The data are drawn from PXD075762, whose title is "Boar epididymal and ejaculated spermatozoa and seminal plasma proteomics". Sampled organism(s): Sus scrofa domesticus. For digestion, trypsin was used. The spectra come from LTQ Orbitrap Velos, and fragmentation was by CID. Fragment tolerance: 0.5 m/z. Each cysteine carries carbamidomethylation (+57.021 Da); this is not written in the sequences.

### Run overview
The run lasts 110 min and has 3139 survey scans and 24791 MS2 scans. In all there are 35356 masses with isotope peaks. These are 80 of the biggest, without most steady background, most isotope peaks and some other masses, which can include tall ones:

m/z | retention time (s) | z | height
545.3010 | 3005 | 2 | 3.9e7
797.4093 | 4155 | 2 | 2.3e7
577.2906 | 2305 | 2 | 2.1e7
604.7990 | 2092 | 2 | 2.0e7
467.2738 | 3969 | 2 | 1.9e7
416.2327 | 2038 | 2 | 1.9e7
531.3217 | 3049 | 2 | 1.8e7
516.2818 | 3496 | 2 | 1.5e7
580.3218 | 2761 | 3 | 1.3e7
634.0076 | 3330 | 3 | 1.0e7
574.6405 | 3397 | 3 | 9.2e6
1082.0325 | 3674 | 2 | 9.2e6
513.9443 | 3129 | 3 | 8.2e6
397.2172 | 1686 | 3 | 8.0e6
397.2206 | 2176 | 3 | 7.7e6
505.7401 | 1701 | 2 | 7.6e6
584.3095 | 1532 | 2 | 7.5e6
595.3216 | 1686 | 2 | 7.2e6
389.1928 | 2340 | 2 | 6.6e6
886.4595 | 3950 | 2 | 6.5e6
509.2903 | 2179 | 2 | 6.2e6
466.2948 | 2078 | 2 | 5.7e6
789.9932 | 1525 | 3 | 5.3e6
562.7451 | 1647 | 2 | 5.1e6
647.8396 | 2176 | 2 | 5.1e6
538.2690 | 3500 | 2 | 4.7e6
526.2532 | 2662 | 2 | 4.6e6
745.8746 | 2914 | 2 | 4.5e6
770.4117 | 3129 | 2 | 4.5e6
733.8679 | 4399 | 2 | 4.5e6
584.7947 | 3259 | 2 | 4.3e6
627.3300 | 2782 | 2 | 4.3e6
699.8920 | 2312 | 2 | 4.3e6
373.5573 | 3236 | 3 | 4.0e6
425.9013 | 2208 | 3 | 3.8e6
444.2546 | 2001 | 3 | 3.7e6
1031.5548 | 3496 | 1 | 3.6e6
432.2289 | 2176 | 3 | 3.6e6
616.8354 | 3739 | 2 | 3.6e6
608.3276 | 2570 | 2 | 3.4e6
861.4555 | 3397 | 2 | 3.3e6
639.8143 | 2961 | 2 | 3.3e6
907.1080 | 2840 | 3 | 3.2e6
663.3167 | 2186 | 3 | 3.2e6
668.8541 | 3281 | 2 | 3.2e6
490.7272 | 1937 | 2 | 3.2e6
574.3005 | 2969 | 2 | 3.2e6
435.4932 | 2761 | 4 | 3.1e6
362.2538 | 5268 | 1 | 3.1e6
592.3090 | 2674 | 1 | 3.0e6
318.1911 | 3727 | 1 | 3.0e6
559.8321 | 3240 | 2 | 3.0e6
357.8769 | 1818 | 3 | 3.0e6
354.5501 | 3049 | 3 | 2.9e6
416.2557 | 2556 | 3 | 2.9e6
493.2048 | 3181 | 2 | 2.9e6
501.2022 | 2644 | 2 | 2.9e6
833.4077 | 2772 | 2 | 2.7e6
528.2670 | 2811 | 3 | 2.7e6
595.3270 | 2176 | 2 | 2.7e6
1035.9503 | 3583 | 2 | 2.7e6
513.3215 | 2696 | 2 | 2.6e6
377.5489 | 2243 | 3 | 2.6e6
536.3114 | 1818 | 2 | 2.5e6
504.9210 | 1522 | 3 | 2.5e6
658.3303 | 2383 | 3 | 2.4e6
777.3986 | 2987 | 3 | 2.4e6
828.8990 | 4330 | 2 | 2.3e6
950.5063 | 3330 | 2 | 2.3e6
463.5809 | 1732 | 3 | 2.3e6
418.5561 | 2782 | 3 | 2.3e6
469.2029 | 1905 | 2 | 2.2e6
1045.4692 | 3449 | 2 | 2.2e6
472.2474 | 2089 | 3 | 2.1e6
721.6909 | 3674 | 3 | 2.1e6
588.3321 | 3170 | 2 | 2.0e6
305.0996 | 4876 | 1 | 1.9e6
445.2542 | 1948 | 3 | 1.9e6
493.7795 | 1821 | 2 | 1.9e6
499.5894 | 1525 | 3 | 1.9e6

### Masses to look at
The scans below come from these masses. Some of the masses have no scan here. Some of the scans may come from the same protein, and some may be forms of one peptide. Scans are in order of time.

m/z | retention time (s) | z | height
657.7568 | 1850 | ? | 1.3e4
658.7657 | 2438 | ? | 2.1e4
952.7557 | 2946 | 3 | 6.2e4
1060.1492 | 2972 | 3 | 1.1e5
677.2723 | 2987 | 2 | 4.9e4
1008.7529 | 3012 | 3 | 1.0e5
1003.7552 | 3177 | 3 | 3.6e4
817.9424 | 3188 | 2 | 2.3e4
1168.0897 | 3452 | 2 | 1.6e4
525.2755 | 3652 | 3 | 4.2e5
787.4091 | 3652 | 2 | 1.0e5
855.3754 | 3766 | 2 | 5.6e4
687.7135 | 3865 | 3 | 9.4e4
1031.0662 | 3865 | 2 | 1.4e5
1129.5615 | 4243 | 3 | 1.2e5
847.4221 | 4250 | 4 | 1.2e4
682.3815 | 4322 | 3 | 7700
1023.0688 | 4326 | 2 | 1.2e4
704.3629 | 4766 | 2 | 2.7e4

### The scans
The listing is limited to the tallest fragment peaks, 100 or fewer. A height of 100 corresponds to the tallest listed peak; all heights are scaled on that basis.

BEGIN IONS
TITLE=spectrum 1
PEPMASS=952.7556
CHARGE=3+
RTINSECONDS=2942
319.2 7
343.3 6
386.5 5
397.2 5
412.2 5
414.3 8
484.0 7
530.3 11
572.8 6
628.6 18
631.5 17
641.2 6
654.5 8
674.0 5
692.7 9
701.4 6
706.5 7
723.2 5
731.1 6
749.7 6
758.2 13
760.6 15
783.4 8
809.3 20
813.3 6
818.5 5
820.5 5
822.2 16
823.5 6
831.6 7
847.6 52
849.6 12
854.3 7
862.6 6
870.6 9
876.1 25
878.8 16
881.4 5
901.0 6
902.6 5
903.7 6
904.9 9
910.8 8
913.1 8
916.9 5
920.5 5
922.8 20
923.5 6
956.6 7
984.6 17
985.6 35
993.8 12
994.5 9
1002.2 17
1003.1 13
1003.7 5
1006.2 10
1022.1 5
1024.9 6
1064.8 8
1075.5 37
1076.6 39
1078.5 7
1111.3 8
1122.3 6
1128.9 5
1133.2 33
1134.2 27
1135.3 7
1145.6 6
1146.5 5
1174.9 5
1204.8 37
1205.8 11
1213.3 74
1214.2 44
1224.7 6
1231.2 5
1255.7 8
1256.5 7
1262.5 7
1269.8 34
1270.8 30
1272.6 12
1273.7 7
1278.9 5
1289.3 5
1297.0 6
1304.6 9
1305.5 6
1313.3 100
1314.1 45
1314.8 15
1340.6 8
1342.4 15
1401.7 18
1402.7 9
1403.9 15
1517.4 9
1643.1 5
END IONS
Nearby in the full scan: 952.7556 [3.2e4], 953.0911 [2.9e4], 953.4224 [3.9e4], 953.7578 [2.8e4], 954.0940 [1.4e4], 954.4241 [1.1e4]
Sequence: ACSLCDFCSLKLEQCHSETNLQR
Confidence: 99%
Explained peaks: 319.2 [b3]; 414.3 [b4-H2O]; 530.3 [y4]; 631.5 [y5]; 701.4 [y11++]; 758.2 [y12++]; 760.6 [y6]; 809.3 [y19+++]; 822.2 [y13++]; 847.6 [y7]; 854.3 [b7]; 876.1 [y21+++]; 878.8 [y14++]; 984.6 [y8]; 1002.2 [y16++]; 1075.5 [y17++]; 1133.2 [y18++]; 1213.3 [y19++]; 1255.7 [y10-NH3]; 1256.5 [y10-NH3 isotope]; 1269.8 [y20++]; 1272.6 [y10]; 1273.7 [y10 isotope]; 1313.3 [y21++]; 1401.7 [y11]; 1402.7 [y11 isotope]; 1643.1 [y13]

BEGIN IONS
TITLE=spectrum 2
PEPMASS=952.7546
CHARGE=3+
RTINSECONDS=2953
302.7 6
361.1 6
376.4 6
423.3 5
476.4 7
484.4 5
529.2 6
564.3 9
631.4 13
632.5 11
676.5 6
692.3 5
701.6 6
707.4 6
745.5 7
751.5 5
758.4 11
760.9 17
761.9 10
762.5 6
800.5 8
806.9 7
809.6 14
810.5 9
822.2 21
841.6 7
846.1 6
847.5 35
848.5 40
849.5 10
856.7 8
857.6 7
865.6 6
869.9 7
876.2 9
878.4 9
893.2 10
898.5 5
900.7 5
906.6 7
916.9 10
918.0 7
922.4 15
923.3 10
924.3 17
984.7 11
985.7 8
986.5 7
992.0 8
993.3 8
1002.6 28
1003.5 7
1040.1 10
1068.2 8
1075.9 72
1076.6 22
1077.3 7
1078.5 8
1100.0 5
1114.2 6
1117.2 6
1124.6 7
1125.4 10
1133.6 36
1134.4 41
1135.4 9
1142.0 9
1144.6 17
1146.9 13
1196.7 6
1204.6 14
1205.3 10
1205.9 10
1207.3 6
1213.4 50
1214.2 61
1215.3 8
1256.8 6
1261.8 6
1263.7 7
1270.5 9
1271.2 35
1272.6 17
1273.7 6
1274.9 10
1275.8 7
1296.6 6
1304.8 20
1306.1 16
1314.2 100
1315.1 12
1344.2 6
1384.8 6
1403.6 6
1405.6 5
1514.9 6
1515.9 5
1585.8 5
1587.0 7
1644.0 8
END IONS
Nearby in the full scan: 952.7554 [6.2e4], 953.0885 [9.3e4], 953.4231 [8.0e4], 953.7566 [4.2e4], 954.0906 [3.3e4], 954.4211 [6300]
The same precursor as scan 1 and at about the same time. Recurring here: that scan's y5, y7, y10, y13++, y14++, y17++ and y19++.
Sequence: ACSLCDFCSLKLEQCHSETNLQR
Confidence: 99%
Explained peaks: 564.3 [a5]; 631.4 [y5]; 707.4 [b6]; 822.2 [y13++]; 847.5 [y7]; 878.4 [y14++]; 922.4 [y15++]; 1040.1 [b17-H2O++]; 1075.9 [y17++]; 1144.6 [y9]; 1213.4 [y19++]; 1272.6 [y10]; 1273.7 [y10 isotope]; 1514.9 [y12]; 1515.9 [y12 isotope]

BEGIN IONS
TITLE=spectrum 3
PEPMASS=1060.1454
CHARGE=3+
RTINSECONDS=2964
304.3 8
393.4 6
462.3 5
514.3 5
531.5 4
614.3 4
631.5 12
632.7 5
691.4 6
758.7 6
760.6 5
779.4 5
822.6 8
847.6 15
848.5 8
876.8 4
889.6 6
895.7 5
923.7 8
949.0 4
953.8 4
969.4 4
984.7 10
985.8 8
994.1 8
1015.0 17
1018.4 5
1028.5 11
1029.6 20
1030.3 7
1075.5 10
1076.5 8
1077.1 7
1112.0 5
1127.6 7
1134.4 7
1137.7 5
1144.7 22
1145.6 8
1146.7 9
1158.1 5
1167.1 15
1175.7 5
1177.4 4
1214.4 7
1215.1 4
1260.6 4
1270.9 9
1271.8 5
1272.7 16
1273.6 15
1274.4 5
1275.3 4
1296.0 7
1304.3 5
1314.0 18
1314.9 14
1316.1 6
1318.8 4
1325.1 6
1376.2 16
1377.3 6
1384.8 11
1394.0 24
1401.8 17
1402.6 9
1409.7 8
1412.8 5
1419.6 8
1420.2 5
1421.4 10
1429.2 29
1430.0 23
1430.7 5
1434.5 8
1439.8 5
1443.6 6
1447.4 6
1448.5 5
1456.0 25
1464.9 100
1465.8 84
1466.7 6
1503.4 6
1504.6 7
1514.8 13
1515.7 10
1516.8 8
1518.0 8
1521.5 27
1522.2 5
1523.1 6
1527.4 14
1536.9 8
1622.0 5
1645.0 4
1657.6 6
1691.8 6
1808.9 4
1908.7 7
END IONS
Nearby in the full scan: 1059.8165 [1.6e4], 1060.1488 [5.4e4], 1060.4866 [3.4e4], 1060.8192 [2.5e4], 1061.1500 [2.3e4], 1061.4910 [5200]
Relative to scan 1, this peptide measures about 322.17 Da heavier. Recurring here: that scan's y5, y6, y7, y8 and y13++.
Sequence: HLAACSLCDFCSLKLEQ(+0.98)CHSETNLQR
Confidence: 55%
Explained peaks: 304.3 [b3-H2O]; 393.4 [b4]; 631.5 [y5]; 760.6 [y6]; 822.6 [y13++]; 847.6 [y7]; 848.5 [y7 isotope]; 984.7 [y8]; 1015.0 [y25+++]; 1028.5 [b9]; 1127.6 [y9-NH3]; 1144.7 [y9]; 1145.6 [y9 isotope]; 1175.7 [b10]; 1314.0 [y21++]; 1325.1 [b22++]; 1384.8 [y22-H2O++ or y11-H2O]; 1394.0 [y22++]; 1420.2 [y23-H2O++]; 1429.2 [y23++]; 1456.0 [y24-H2O++]; 1464.9 [y24++]; 1521.5 [y25++]

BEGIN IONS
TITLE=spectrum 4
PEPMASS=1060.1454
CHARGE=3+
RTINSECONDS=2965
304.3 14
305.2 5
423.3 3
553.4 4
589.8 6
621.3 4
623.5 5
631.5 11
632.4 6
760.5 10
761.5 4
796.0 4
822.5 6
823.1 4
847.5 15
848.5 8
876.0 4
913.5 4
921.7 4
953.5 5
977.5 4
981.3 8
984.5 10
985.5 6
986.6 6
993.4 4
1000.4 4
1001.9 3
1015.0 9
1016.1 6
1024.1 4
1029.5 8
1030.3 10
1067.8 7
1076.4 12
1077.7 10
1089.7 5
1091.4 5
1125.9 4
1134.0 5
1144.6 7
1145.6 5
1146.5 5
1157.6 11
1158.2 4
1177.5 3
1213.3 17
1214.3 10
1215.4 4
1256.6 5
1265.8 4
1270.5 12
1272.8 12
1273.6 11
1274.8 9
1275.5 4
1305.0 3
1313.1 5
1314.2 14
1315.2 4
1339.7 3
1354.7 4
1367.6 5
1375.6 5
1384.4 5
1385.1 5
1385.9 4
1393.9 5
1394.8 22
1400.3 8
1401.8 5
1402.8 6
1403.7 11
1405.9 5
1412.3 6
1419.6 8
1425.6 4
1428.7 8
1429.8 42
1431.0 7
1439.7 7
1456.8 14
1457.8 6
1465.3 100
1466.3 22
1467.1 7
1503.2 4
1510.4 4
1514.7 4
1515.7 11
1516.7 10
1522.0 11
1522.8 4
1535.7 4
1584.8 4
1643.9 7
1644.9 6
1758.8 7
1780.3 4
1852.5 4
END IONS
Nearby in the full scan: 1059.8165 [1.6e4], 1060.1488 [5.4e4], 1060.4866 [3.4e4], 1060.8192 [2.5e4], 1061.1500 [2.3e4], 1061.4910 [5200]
Relative to scan 1, the neutral mass is about 322.17 Da heavier. The peaks in common include that scan's y5, y6, y7, y8, y13++ and y19++.
Sequence: HLAACSLCDFCSLKLEQ(+0.98)CHSETNLQR
Confidence: 70%
Lower-ranked matches: HLAACSLCDFCSLKLEQCHSETN(+0.98)LQR (prob. 20%); HLAACSLCDFCSLKLEQCHSETNLQ(+0.98)R (prob. 5%)
These differ only in where the modification sits.
Explained peaks (top candidate): 304.3 [b3-H2O]; 553.4 [b5]; 631.5 [y5]; 632.4 [y5 isotope]; 760.5 [y6]; 761.5 [y6 isotope]; 822.5 [y13++]; 847.5 [y7]; 848.5 [y7 isotope]; 984.5 [y8]; 985.5 [y8 isotope]; 1076.4 [y17++]; 1144.6 [y9]; 1145.6 [y9 isotope]; 1157.6 [b10-H2O or b19-H2O++]; 1213.3 [y19++]; 1256.6 [y10-NH3]; 1270.5 [y20++]; 1273.6 [y10]; 1402.8 [y11]; 1515.7 [y12]; 1516.7 [y12 isotope]; 1535.7 [b13]; 1643.9 [y13]; 1644.9 [y13 isotope]

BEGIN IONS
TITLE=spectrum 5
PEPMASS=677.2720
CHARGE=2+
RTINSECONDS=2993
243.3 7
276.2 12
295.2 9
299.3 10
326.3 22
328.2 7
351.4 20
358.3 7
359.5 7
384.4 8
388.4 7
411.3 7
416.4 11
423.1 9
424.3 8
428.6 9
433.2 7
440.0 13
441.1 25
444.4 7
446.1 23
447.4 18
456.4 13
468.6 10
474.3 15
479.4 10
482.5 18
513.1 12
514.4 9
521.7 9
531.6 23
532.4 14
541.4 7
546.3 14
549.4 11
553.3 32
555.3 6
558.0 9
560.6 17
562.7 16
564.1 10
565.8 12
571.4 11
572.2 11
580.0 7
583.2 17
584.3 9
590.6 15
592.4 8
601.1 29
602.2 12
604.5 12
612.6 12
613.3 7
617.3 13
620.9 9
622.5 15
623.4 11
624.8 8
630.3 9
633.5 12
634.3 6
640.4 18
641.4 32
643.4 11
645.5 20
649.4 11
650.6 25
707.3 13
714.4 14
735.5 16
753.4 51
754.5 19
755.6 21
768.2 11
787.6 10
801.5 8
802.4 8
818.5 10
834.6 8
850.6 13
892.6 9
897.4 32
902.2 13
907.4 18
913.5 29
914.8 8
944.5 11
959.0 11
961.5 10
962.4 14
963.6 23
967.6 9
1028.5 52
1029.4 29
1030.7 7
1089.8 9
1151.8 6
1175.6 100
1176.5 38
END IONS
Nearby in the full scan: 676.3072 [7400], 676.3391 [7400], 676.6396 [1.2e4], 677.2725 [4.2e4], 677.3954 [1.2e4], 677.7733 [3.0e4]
Sequence: HLAACSLCDFC
Confidence: 99%
Explained peaks: 326.3 [y2]; 441.1 [y3]; 553.3 [b5]; 583.2 [y4-H2O]; 601.1 [y4]; 602.2 [y4 isotope]; 640.4 [b6]; 714.4 [y5]; 753.4 [b7]; 754.5 [b7 isotope]; 801.5 [y6]; 913.5 [b8]; 961.5 [y7]; 1028.5 [b9]; 1029.4 [b9 isotope]; 1175.6 [b10]; 1176.5 [b10 isotope]

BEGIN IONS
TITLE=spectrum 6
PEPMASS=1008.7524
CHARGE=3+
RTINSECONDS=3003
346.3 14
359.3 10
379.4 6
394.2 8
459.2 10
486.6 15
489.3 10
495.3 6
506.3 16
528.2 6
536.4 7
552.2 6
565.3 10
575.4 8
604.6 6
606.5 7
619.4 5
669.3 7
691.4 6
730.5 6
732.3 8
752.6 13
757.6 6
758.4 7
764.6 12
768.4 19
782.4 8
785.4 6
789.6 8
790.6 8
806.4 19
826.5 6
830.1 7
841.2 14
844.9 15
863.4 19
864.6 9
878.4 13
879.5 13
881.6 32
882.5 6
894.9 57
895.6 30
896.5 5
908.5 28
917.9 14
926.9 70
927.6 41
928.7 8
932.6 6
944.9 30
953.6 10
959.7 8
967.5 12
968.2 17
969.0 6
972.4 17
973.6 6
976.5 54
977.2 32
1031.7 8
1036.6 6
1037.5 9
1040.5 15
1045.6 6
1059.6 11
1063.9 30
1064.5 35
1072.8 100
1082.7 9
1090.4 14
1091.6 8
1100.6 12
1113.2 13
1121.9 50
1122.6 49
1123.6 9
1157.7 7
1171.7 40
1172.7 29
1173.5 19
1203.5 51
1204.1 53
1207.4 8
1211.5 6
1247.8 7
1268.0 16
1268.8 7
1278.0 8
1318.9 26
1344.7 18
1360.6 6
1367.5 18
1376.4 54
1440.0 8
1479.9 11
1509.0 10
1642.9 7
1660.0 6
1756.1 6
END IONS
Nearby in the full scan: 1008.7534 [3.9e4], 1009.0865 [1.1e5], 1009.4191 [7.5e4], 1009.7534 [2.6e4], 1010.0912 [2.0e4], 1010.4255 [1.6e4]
Sequence: ICDTEYVQYPNYCAFKSQQCM(+15.99)M(+15.99)R
Confidence: 99%
Explained peaks: 379.4 [y5++]; 619.4 [b5]; 757.6 [y5]; 782.4 [b6]; 863.4 [b7-H2O]; 864.6 [b7-H2O isotope]; 878.4 [y13++]; 881.6 [b7]; 882.5 [b7 isotope]; 917.9 [y21+++ or y14-H2O++]; 926.9 [y14++]; 972.4 [y7]; 1072.8 [y16++]; 1082.7 [y8-H2O]; 1100.6 [y8]; 1113.2 [y17-H2O++]; 1121.9 [y17++]; 1203.5 [y18++]; 1247.8 [y9]; 1268.0 [y19++]; 1318.9 [y10 or y20++]; 1376.4 [y21++]

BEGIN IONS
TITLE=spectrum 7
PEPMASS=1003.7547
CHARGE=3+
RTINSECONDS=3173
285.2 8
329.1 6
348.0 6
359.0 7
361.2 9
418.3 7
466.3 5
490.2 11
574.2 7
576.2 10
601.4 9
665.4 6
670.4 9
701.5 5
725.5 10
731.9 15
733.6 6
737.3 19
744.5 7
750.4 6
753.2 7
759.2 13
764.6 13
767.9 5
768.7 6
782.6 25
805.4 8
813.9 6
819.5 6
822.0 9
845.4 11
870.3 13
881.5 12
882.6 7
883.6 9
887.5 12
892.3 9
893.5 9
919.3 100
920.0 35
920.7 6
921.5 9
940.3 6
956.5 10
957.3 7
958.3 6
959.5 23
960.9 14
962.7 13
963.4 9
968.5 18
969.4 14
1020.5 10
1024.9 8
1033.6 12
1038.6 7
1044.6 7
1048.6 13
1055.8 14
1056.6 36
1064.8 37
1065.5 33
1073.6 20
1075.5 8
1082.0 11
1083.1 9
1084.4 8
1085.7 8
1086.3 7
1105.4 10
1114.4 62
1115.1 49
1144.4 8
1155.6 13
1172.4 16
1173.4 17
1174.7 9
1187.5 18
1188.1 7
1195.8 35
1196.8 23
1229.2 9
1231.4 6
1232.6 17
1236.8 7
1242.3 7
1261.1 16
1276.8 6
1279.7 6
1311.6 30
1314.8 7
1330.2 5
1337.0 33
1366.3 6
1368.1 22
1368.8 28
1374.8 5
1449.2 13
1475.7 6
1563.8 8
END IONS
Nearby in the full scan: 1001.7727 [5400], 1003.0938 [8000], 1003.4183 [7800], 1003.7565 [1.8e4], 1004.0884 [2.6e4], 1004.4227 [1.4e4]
Sequence: ICDTEYVQYPNYCAFKSQQ(+0.98)CM(+15.99)MR
Confidence: 25%
Lower-ranked matches: ICDTEYVQYPNYCAFKSQ(+0.98)QCM(+15.99)MR (prob. 20%); ICDTEYVQYPNYCAFKSQQCM(+15.99)MR via the M+1 peak (prob. 20%); ICDTEYVQYPNYCAFKSQQCMM(+15.99)R via the M+1 peak (prob. 20%)
Explained peaks (top candidate): 361.2 [a3]; 490.2 [b4]; 813.9 [y12++]; 870.3 [y6]; 881.5 [b7]; 882.6 [b7 isotope]; 919.3 [y14++]; 963.4 [b15++]; 1064.8 [y16++]; 1085.7 [y8]; 1114.4 [y17++]; 1155.6 [b9-NH3]; 1172.4 [b9]; 1195.8 [y18++]; 1232.6 [y9]; 1368.8 [y21++]

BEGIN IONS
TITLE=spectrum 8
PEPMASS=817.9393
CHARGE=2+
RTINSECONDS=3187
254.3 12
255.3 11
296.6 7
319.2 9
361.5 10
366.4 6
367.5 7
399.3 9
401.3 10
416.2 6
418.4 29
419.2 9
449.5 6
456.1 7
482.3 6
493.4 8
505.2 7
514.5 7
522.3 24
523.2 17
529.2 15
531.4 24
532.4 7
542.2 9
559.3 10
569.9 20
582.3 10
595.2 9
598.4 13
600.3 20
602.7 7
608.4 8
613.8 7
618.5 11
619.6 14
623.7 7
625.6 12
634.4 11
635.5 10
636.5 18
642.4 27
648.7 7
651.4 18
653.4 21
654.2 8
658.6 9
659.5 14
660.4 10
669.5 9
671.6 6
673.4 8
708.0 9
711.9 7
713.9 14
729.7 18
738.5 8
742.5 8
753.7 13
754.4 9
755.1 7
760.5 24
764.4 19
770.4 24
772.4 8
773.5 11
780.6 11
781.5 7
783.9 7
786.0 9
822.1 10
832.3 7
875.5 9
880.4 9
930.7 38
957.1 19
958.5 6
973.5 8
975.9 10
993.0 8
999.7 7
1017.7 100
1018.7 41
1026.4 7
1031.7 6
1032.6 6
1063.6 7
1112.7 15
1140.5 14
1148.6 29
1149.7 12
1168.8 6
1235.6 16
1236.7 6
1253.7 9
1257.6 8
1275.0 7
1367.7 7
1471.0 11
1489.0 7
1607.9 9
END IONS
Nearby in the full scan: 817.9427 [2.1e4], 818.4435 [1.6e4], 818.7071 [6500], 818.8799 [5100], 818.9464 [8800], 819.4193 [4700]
Sequence: LASQSMSIGTQIGTLK
Confidence: 98%
Explained peaks: 254.3 [b3-H2O]; 361.5 [y3]; 401.3 [y4-NH3]; 418.4 [y4]; 514.5 [y5-NH3]; 531.4 [y5]; 532.4 [y5 isotope]; 600.3 [b6-H2O]; 618.5 [b6]; 642.4 [y6-NH3]; 659.5 [y6]; 742.5 [y7-H2O]; 760.5 [y7]; 875.5 [b9]; 930.7 [y9]; 958.5 [b10-H2O]; 999.7 [y10-H2O]; 1017.7 [y10]; 1018.7 [y10 isotope]; 1148.6 [y11]; 1149.7 [y11 isotope]; 1235.6 [y12]; 1236.7 [y12 isotope]; 1257.6 [b13-NH3]; 1471.0 [b15-H2O]; 1489.0 [b15]

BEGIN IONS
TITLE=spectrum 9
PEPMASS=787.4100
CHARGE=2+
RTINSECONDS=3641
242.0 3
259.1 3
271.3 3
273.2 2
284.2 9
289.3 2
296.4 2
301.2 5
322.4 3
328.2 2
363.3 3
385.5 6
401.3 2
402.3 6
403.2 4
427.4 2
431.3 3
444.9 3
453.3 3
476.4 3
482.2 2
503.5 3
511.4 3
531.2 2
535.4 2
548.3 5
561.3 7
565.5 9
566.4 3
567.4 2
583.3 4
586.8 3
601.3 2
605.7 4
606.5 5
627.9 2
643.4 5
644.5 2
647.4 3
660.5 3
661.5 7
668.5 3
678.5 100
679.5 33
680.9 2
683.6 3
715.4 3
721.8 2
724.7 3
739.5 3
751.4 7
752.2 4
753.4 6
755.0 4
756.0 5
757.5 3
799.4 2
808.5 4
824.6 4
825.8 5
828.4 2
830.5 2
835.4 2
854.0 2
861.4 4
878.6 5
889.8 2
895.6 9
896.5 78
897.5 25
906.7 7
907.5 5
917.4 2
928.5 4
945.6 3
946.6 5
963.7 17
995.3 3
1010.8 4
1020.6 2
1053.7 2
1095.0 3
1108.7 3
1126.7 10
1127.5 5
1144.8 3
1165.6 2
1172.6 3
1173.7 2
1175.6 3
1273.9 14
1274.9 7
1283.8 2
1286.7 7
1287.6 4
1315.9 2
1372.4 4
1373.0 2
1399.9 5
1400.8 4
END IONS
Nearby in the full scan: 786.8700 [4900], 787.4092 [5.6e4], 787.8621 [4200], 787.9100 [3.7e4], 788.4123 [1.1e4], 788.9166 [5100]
Sequence: SGRFYGLDLYGGLR
Confidence: 99%
Explained peaks: 271.3 [y2-NH3]; 273.2 [a3]; 284.2 [b3-NH3]; 301.2 [b3]; 402.3 [y4]; 431.3 [b4-NH3]; 565.5 [y5]; 566.4 [y5 isotope]; 583.3 [a5]; 660.5 [y6-H2O]; 661.5 [y6-NH3]; 668.5 [b6]; 678.5 [y6]; 679.5 [y6 isotope]; 878.6 [b8-H2O]; 896.5 [b8]; 897.5 [b8 isotope]; 906.7 [y8]; 945.6 [y9-H2O]; 946.6 [y9-NH3]; 963.7 [y9]; 1108.7 [y10-H2O]; 1126.7 [y10]; 1127.5 [y10 isotope]; 1172.6 [b10]; 1173.7 [b10 isotope]; 1273.9 [y11]; 1274.9 [y11 isotope]; 1286.7 [b12]; 1287.6 [b12 isotope]; 1399.9 [b13]; 1400.8 [b13 isotope]

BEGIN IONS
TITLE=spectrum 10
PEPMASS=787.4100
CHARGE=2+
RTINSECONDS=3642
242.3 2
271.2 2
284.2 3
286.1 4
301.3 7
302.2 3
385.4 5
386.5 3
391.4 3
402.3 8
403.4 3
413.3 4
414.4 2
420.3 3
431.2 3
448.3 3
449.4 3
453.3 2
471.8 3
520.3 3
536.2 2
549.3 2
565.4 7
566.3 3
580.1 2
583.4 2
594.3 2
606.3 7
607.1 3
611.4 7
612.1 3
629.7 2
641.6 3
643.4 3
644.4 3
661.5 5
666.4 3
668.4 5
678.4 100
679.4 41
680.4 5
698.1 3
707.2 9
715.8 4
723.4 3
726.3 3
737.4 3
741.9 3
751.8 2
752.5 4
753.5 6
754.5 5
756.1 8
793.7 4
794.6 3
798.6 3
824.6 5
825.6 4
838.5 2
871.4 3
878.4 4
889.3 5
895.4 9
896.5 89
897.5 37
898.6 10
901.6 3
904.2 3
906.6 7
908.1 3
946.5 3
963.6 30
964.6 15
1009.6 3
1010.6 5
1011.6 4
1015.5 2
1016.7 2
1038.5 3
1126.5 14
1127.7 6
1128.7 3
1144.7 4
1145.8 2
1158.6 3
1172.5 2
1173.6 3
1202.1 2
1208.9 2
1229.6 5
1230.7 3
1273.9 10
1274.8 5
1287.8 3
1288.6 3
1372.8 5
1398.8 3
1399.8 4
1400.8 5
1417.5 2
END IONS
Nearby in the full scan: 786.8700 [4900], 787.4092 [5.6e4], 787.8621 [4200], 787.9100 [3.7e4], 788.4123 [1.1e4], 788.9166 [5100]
Same precursor as scan 9 and at about the same time. Shared peaks include scan 9's b13, y4, y5, y6, y8, y9, y10 and y11.
Sequence: SGRFYGLDLYGGLR
Confidence: 99%
Explained peaks: 271.2 [y2-NH3]; 284.2 [b3-NH3]; 301.3 [b3]; 402.3 [y4]; 420.3 [a4]; 431.2 [b4-NH3]; 448.3 [b4]; 565.4 [y5]; 566.3 [y5 isotope]; 583.4 [a5]; 594.3 [b5-NH3]; 611.4 [b5]; 668.4 [b6]; 678.4 [y6]; 679.4 [y6 isotope]; 896.5 [b8]; 897.5 [b8 isotope]; 906.6 [y8]; 946.5 [y9-NH3]; 963.6 [y9]; 964.6 [y9 isotope]; 1009.6 [b9]; 1126.5 [y10]; 1127.7 [y10 isotope]; 1144.7 [a10]; 1229.6 [b11]; 1230.7 [b11 isotope]; 1273.9 [y11]; 1274.8 [y11 isotope]; 1399.8 [b13]; 1400.8 [b13 isotope]

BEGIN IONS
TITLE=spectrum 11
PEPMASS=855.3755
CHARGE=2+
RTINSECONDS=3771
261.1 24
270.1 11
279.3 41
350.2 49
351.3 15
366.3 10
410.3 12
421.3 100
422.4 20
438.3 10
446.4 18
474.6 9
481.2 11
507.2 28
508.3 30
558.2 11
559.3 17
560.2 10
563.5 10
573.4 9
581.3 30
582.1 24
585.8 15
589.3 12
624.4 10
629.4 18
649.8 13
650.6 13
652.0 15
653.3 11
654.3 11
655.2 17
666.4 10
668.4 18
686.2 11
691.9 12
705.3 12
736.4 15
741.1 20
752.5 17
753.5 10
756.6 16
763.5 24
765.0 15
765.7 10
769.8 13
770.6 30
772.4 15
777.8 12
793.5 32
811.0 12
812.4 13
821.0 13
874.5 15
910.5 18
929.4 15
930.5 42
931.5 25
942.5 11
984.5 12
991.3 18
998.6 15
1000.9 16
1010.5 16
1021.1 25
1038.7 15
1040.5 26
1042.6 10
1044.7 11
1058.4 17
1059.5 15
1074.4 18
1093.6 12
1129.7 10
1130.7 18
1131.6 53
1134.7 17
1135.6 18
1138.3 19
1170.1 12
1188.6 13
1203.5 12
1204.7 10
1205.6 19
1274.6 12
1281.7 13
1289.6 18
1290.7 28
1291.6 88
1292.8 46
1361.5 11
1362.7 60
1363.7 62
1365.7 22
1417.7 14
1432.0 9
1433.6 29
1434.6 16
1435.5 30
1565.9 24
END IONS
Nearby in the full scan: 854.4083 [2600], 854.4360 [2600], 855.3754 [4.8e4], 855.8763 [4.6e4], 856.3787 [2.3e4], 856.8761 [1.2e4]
Sequence: (+27.99)-HLAACSLCDFCSLK
Confidence: 85%
Explained peaks: 261.1 [b2-H2O]; 279.3 [b2]; 350.2 [b3]; 351.3 [b3 isotope]; 421.3 [b4]; 422.4 [b4 isotope]; 507.2 [y4]; 563.5 [b5-H2O]; 581.3 [b5]; 654.3 [y5]; 668.4 [b6]; 763.5 [b7-H2O]; 929.4 [y7]; 1042.6 [y8]; 1129.7 [y9]; 1203.5 [b10]; 1204.7 [b10 isotope]; 1289.6 [y10]; 1363.7 [b11]

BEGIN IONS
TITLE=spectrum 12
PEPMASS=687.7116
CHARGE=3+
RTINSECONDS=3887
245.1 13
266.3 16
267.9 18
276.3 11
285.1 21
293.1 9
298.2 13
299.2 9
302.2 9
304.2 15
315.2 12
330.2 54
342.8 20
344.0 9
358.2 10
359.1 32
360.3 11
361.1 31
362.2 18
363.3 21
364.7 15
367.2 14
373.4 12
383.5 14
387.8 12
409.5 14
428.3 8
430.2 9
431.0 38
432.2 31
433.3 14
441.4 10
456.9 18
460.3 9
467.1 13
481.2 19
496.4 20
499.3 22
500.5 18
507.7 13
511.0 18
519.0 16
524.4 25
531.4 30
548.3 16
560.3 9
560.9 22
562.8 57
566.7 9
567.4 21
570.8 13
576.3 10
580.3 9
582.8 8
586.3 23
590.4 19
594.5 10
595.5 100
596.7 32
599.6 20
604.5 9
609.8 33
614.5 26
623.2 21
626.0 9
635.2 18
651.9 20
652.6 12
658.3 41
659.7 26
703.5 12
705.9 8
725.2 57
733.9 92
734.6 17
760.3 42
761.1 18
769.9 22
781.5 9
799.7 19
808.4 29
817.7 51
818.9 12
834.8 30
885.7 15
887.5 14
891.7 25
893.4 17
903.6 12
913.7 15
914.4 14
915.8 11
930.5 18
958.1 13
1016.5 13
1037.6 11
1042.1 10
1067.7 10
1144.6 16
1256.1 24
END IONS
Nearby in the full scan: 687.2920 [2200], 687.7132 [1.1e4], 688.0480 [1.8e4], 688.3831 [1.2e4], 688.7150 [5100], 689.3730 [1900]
Against scan 8, this peptide measures about 426.25 Da heavier. The peaks in common include scan 8's y3, y5, y7 and y9.
Sequence: ISPLLASQSM(+15.99)SIGTQIGTLK
Confidence: 99%
Explained peaks: 298.2 [b3]; 330.2 [y6++]; 361.1 [y3]; 524.4 [b5]; 531.4 [y5]; 582.8 [y11++]; 595.5 [b6]; 623.2 [b12++]; 733.9 [y14++]; 760.3 [y7]; 817.7 [y8]; 930.5 [y9]; 958.1 [b19++]

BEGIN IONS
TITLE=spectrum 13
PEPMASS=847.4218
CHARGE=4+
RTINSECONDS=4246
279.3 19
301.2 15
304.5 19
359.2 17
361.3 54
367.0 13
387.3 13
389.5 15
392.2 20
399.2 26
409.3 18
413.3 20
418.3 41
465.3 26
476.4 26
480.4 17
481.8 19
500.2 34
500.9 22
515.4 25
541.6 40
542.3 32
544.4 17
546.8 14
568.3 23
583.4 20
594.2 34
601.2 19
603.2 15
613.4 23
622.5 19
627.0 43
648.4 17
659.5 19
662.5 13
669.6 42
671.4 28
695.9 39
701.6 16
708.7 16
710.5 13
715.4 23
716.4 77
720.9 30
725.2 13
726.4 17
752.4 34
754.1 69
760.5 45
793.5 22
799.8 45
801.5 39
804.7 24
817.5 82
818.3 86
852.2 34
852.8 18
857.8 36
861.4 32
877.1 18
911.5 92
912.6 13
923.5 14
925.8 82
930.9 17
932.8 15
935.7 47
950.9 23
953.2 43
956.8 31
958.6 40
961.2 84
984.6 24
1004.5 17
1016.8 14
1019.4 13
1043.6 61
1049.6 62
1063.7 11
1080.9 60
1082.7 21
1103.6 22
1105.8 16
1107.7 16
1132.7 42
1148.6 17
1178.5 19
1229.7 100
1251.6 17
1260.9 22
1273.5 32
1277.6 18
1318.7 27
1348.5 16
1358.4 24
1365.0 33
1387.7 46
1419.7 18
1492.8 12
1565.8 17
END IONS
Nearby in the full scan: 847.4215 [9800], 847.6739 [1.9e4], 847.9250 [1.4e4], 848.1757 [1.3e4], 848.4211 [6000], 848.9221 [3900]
Compared with scan 12, this peptide measures about 1325.55 Da heavier. Recurring here: that scan's y3, y7 and y8.
Sequence: (-17.03)-QQCDNSHKTPFISPLLASQSM(+15.99)SIGTQIGTLK
Confidence: 99%
Explained peaks: 361.3 [y3]; 409.3 [y8++]; 418.3 [y4]; 601.2 [a5]; 659.5 [y6]; 716.4 [b6]; 760.5 [y7]; 817.5 [y8]; 857.8 [b23+++]; 925.8 [b16++]; 930.9 [y18++]; 953.2 [b26+++]; 958.6 [y27+++]; 961.2 [b17++]; 1004.5 [b18++]; 1080.9 [b30+++]; 1251.6 [y12]; 1365.0 [b25++]; 1419.7 [b26-H2O++]

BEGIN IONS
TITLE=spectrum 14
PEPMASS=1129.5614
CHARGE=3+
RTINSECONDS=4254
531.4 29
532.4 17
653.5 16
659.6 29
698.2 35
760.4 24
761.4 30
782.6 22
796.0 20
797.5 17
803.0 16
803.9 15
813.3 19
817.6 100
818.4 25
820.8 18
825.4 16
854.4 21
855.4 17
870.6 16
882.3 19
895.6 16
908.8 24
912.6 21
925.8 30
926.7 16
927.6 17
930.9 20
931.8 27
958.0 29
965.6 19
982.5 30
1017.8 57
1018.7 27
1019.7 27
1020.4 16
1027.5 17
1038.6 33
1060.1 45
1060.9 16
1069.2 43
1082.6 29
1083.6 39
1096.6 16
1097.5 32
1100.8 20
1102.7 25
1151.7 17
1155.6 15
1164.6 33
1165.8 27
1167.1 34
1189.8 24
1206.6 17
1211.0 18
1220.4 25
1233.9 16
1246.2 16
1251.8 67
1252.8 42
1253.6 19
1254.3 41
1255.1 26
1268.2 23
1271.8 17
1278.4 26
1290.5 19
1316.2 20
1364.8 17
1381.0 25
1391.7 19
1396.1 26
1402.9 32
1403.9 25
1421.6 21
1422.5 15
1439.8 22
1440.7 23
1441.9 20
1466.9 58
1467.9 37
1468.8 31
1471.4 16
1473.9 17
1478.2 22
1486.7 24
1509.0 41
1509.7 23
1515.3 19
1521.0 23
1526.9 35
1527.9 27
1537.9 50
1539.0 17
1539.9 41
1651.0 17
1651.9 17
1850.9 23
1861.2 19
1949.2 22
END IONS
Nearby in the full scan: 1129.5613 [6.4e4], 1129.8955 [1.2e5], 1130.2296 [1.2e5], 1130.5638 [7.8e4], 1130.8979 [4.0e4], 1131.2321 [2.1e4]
The same neutral mass as scan 13, at another charge and at about the same time. The peaks in common include that scan's b16++, b25++, y6, y8 and y12.
Sequence: (-17.03)-QQCDNSHKTPFISPLLASQSM(+15.99)SIGTQIGTLK
Confidence: 99%
Explained peaks: 531.4 [y5]; 659.6 [y6]; 817.6 [y8]; 818.4 [y8 isotope]; 825.4 [a7]; 925.8 [b16++]; 1017.8 [y10]; 1018.7 [y10 isotope]; 1082.6 [b9]; 1151.7 [a10]; 1251.8 [y12]; 1252.8 [y12 isotope]; 1364.8 [b25++]; 1439.8 [b12]; 1440.7 [b12 isotope]; 1466.9 [y14]; 1467.9 [y14 isotope]; 1526.9 [b13]; 1527.9 [b13 isotope]; 1537.9 [y15]; 1539.0 [y15 isotope]; 1651.0 [y16]; 1651.9 [y16 isotope]; 1861.2 [y18]

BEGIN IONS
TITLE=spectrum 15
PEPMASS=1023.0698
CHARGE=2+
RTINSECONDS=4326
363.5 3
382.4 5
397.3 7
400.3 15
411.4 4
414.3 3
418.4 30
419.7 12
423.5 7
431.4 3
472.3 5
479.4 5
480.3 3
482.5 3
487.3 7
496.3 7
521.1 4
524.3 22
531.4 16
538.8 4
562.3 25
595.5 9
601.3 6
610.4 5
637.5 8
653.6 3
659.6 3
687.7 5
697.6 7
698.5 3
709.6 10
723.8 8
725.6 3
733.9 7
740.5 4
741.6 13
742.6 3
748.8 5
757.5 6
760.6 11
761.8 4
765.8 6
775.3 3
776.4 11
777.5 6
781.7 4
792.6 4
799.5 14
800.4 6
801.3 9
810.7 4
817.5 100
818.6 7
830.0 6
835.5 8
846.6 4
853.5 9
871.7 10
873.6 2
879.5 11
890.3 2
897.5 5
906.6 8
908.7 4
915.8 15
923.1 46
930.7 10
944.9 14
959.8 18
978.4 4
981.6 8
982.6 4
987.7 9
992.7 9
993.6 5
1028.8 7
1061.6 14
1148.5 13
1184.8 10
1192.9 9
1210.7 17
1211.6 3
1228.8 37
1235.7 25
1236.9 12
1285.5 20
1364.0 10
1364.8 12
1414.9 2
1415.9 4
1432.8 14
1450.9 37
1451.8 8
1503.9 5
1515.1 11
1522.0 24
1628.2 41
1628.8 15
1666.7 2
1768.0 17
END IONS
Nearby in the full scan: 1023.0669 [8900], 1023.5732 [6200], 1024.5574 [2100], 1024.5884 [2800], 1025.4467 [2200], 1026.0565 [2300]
Relative to scan 12, this peptide measures about 15.99 Da lighter. Recurring here: scan 12's b5, b6, y5, y7, y8 and y9.
Sequence: ISPLLASQSMSIGTQIGTLK
Confidence: 99%
Explained peaks: 400.3 [y4-H2O]; 411.4 [b4]; 418.4 [y4]; 496.3 [a5]; 524.3 [b5]; 531.4 [y5]; 595.5 [b6]; 659.6 [y6]; 760.6 [y7]; 761.8 [y7 isotope]; 792.6 [b8-H2O]; 799.5 [y8-H2O]; 810.7 [b8]; 817.5 [y8]; 818.6 [y8 isotope]; 879.5 [b9-H2O]; 897.5 [b9]; 923.1 [y18++]; 930.7 [y9]; 1028.8 [b10]; 1148.5 [y11]; 1210.7 [b12-H2O]; 1228.8 [b12]; 1235.7 [y12]; 1285.5 [b13]; 1364.0 [y13]; 1432.8 [y14-H2O]; 1450.9 [y14]; 1451.8 [y14 isotope]; 1503.9 [y15-H2O]; 1522.0 [y15]; 1628.2 [b16]; 1768.0 [b18-H2O]

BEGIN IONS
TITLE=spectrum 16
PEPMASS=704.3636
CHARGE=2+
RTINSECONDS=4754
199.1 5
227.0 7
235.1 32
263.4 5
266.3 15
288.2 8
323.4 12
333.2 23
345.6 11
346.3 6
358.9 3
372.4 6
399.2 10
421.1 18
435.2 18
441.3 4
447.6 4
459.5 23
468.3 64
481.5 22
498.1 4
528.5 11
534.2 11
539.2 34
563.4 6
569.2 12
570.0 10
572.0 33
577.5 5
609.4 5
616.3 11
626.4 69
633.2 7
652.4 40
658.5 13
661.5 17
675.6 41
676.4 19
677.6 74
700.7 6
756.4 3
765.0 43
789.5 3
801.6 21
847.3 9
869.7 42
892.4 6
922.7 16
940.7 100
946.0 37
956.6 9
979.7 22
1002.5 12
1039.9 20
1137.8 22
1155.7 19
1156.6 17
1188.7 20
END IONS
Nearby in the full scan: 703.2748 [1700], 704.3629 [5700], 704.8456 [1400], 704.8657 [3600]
Sequence: TPFISPLLASQSM(+15.99)
Confidence: 99%
Explained peaks: 199.1 [b2]; 346.3 [b3]; 441.3 [b4-H2O]; 459.5 [b4]; 468.3 [y4]; 528.5 [b5-H2O]; 539.2 [y5]; 652.4 [y6]; 756.4 [b7]; 869.7 [b8]; 922.7 [b9-H2O]; 940.7 [b9]; 1137.8 [b11-H2O]; 1155.7 [b11]; 1156.6 [b11 isotope]

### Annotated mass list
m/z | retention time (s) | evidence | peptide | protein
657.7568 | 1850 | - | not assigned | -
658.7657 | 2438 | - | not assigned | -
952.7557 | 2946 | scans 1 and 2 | ACSLCDFCSLKLEQCHSETNLQR | ACRBP
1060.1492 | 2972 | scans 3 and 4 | HLAACSLCDFCSLKLEQ(+0.98)CHSETNLQR (site uncertain) | ACRBP
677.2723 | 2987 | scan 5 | HLAACSLCDFC | ACRBP
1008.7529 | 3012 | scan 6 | ICDTEYVQYPNYCAFKSQQCM(+15.99)M(+15.99)R | ACRBP
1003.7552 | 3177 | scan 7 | ICDTEYVQYPNYCAFKSQQ(+0.98)CM(+15.99)MR (modification uncertain) | ACRBP
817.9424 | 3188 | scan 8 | LASQSMSIGTQIGTLK | ACRBP
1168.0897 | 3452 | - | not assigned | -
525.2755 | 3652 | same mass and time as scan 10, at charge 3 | SGRFYGLDLYGGLR | ACRBP
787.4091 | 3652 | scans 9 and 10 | SGRFYGLDLYGGLR | ACRBP
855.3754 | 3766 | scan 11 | (+27.99)-HLAACSLCDFCSLK | ACRBP
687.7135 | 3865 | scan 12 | ISPLLASQSM(+15.99)SIGTQIGTLK | ACRBP
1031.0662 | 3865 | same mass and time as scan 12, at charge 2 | ISPLLASQSM(+15.99)SIGTQIGTLK | ACRBP
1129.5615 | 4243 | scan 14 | (-17.03)-QQCDNSHKTPFISPLLASQSM(+15.99)SIGTQIGTLK | ACRBP
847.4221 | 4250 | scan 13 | (-17.03)-QQCDNSHKTPFISPLLASQSM(+15.99)SIGTQIGTLK | ACRBP
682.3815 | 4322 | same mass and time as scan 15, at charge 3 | ISPLLASQSMSIGTQIGTLK | ACRBP
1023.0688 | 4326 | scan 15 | ISPLLASQSMSIGTQIGTLK | ACRBP
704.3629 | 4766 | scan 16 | TPFISPLLASQSM(+15.99) | ACRBP

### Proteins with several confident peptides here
- Scans 1, 2, 4, 5, 6, 7, 8, 9, 10, 11, 12, 13, 14, 15 and 16: 10 peptides of Acrosin-binding protein (ACRBP, Q29016). These scans cover residues 364-434 and 472-494 of its 539 residues. Scan 3 may belong here too.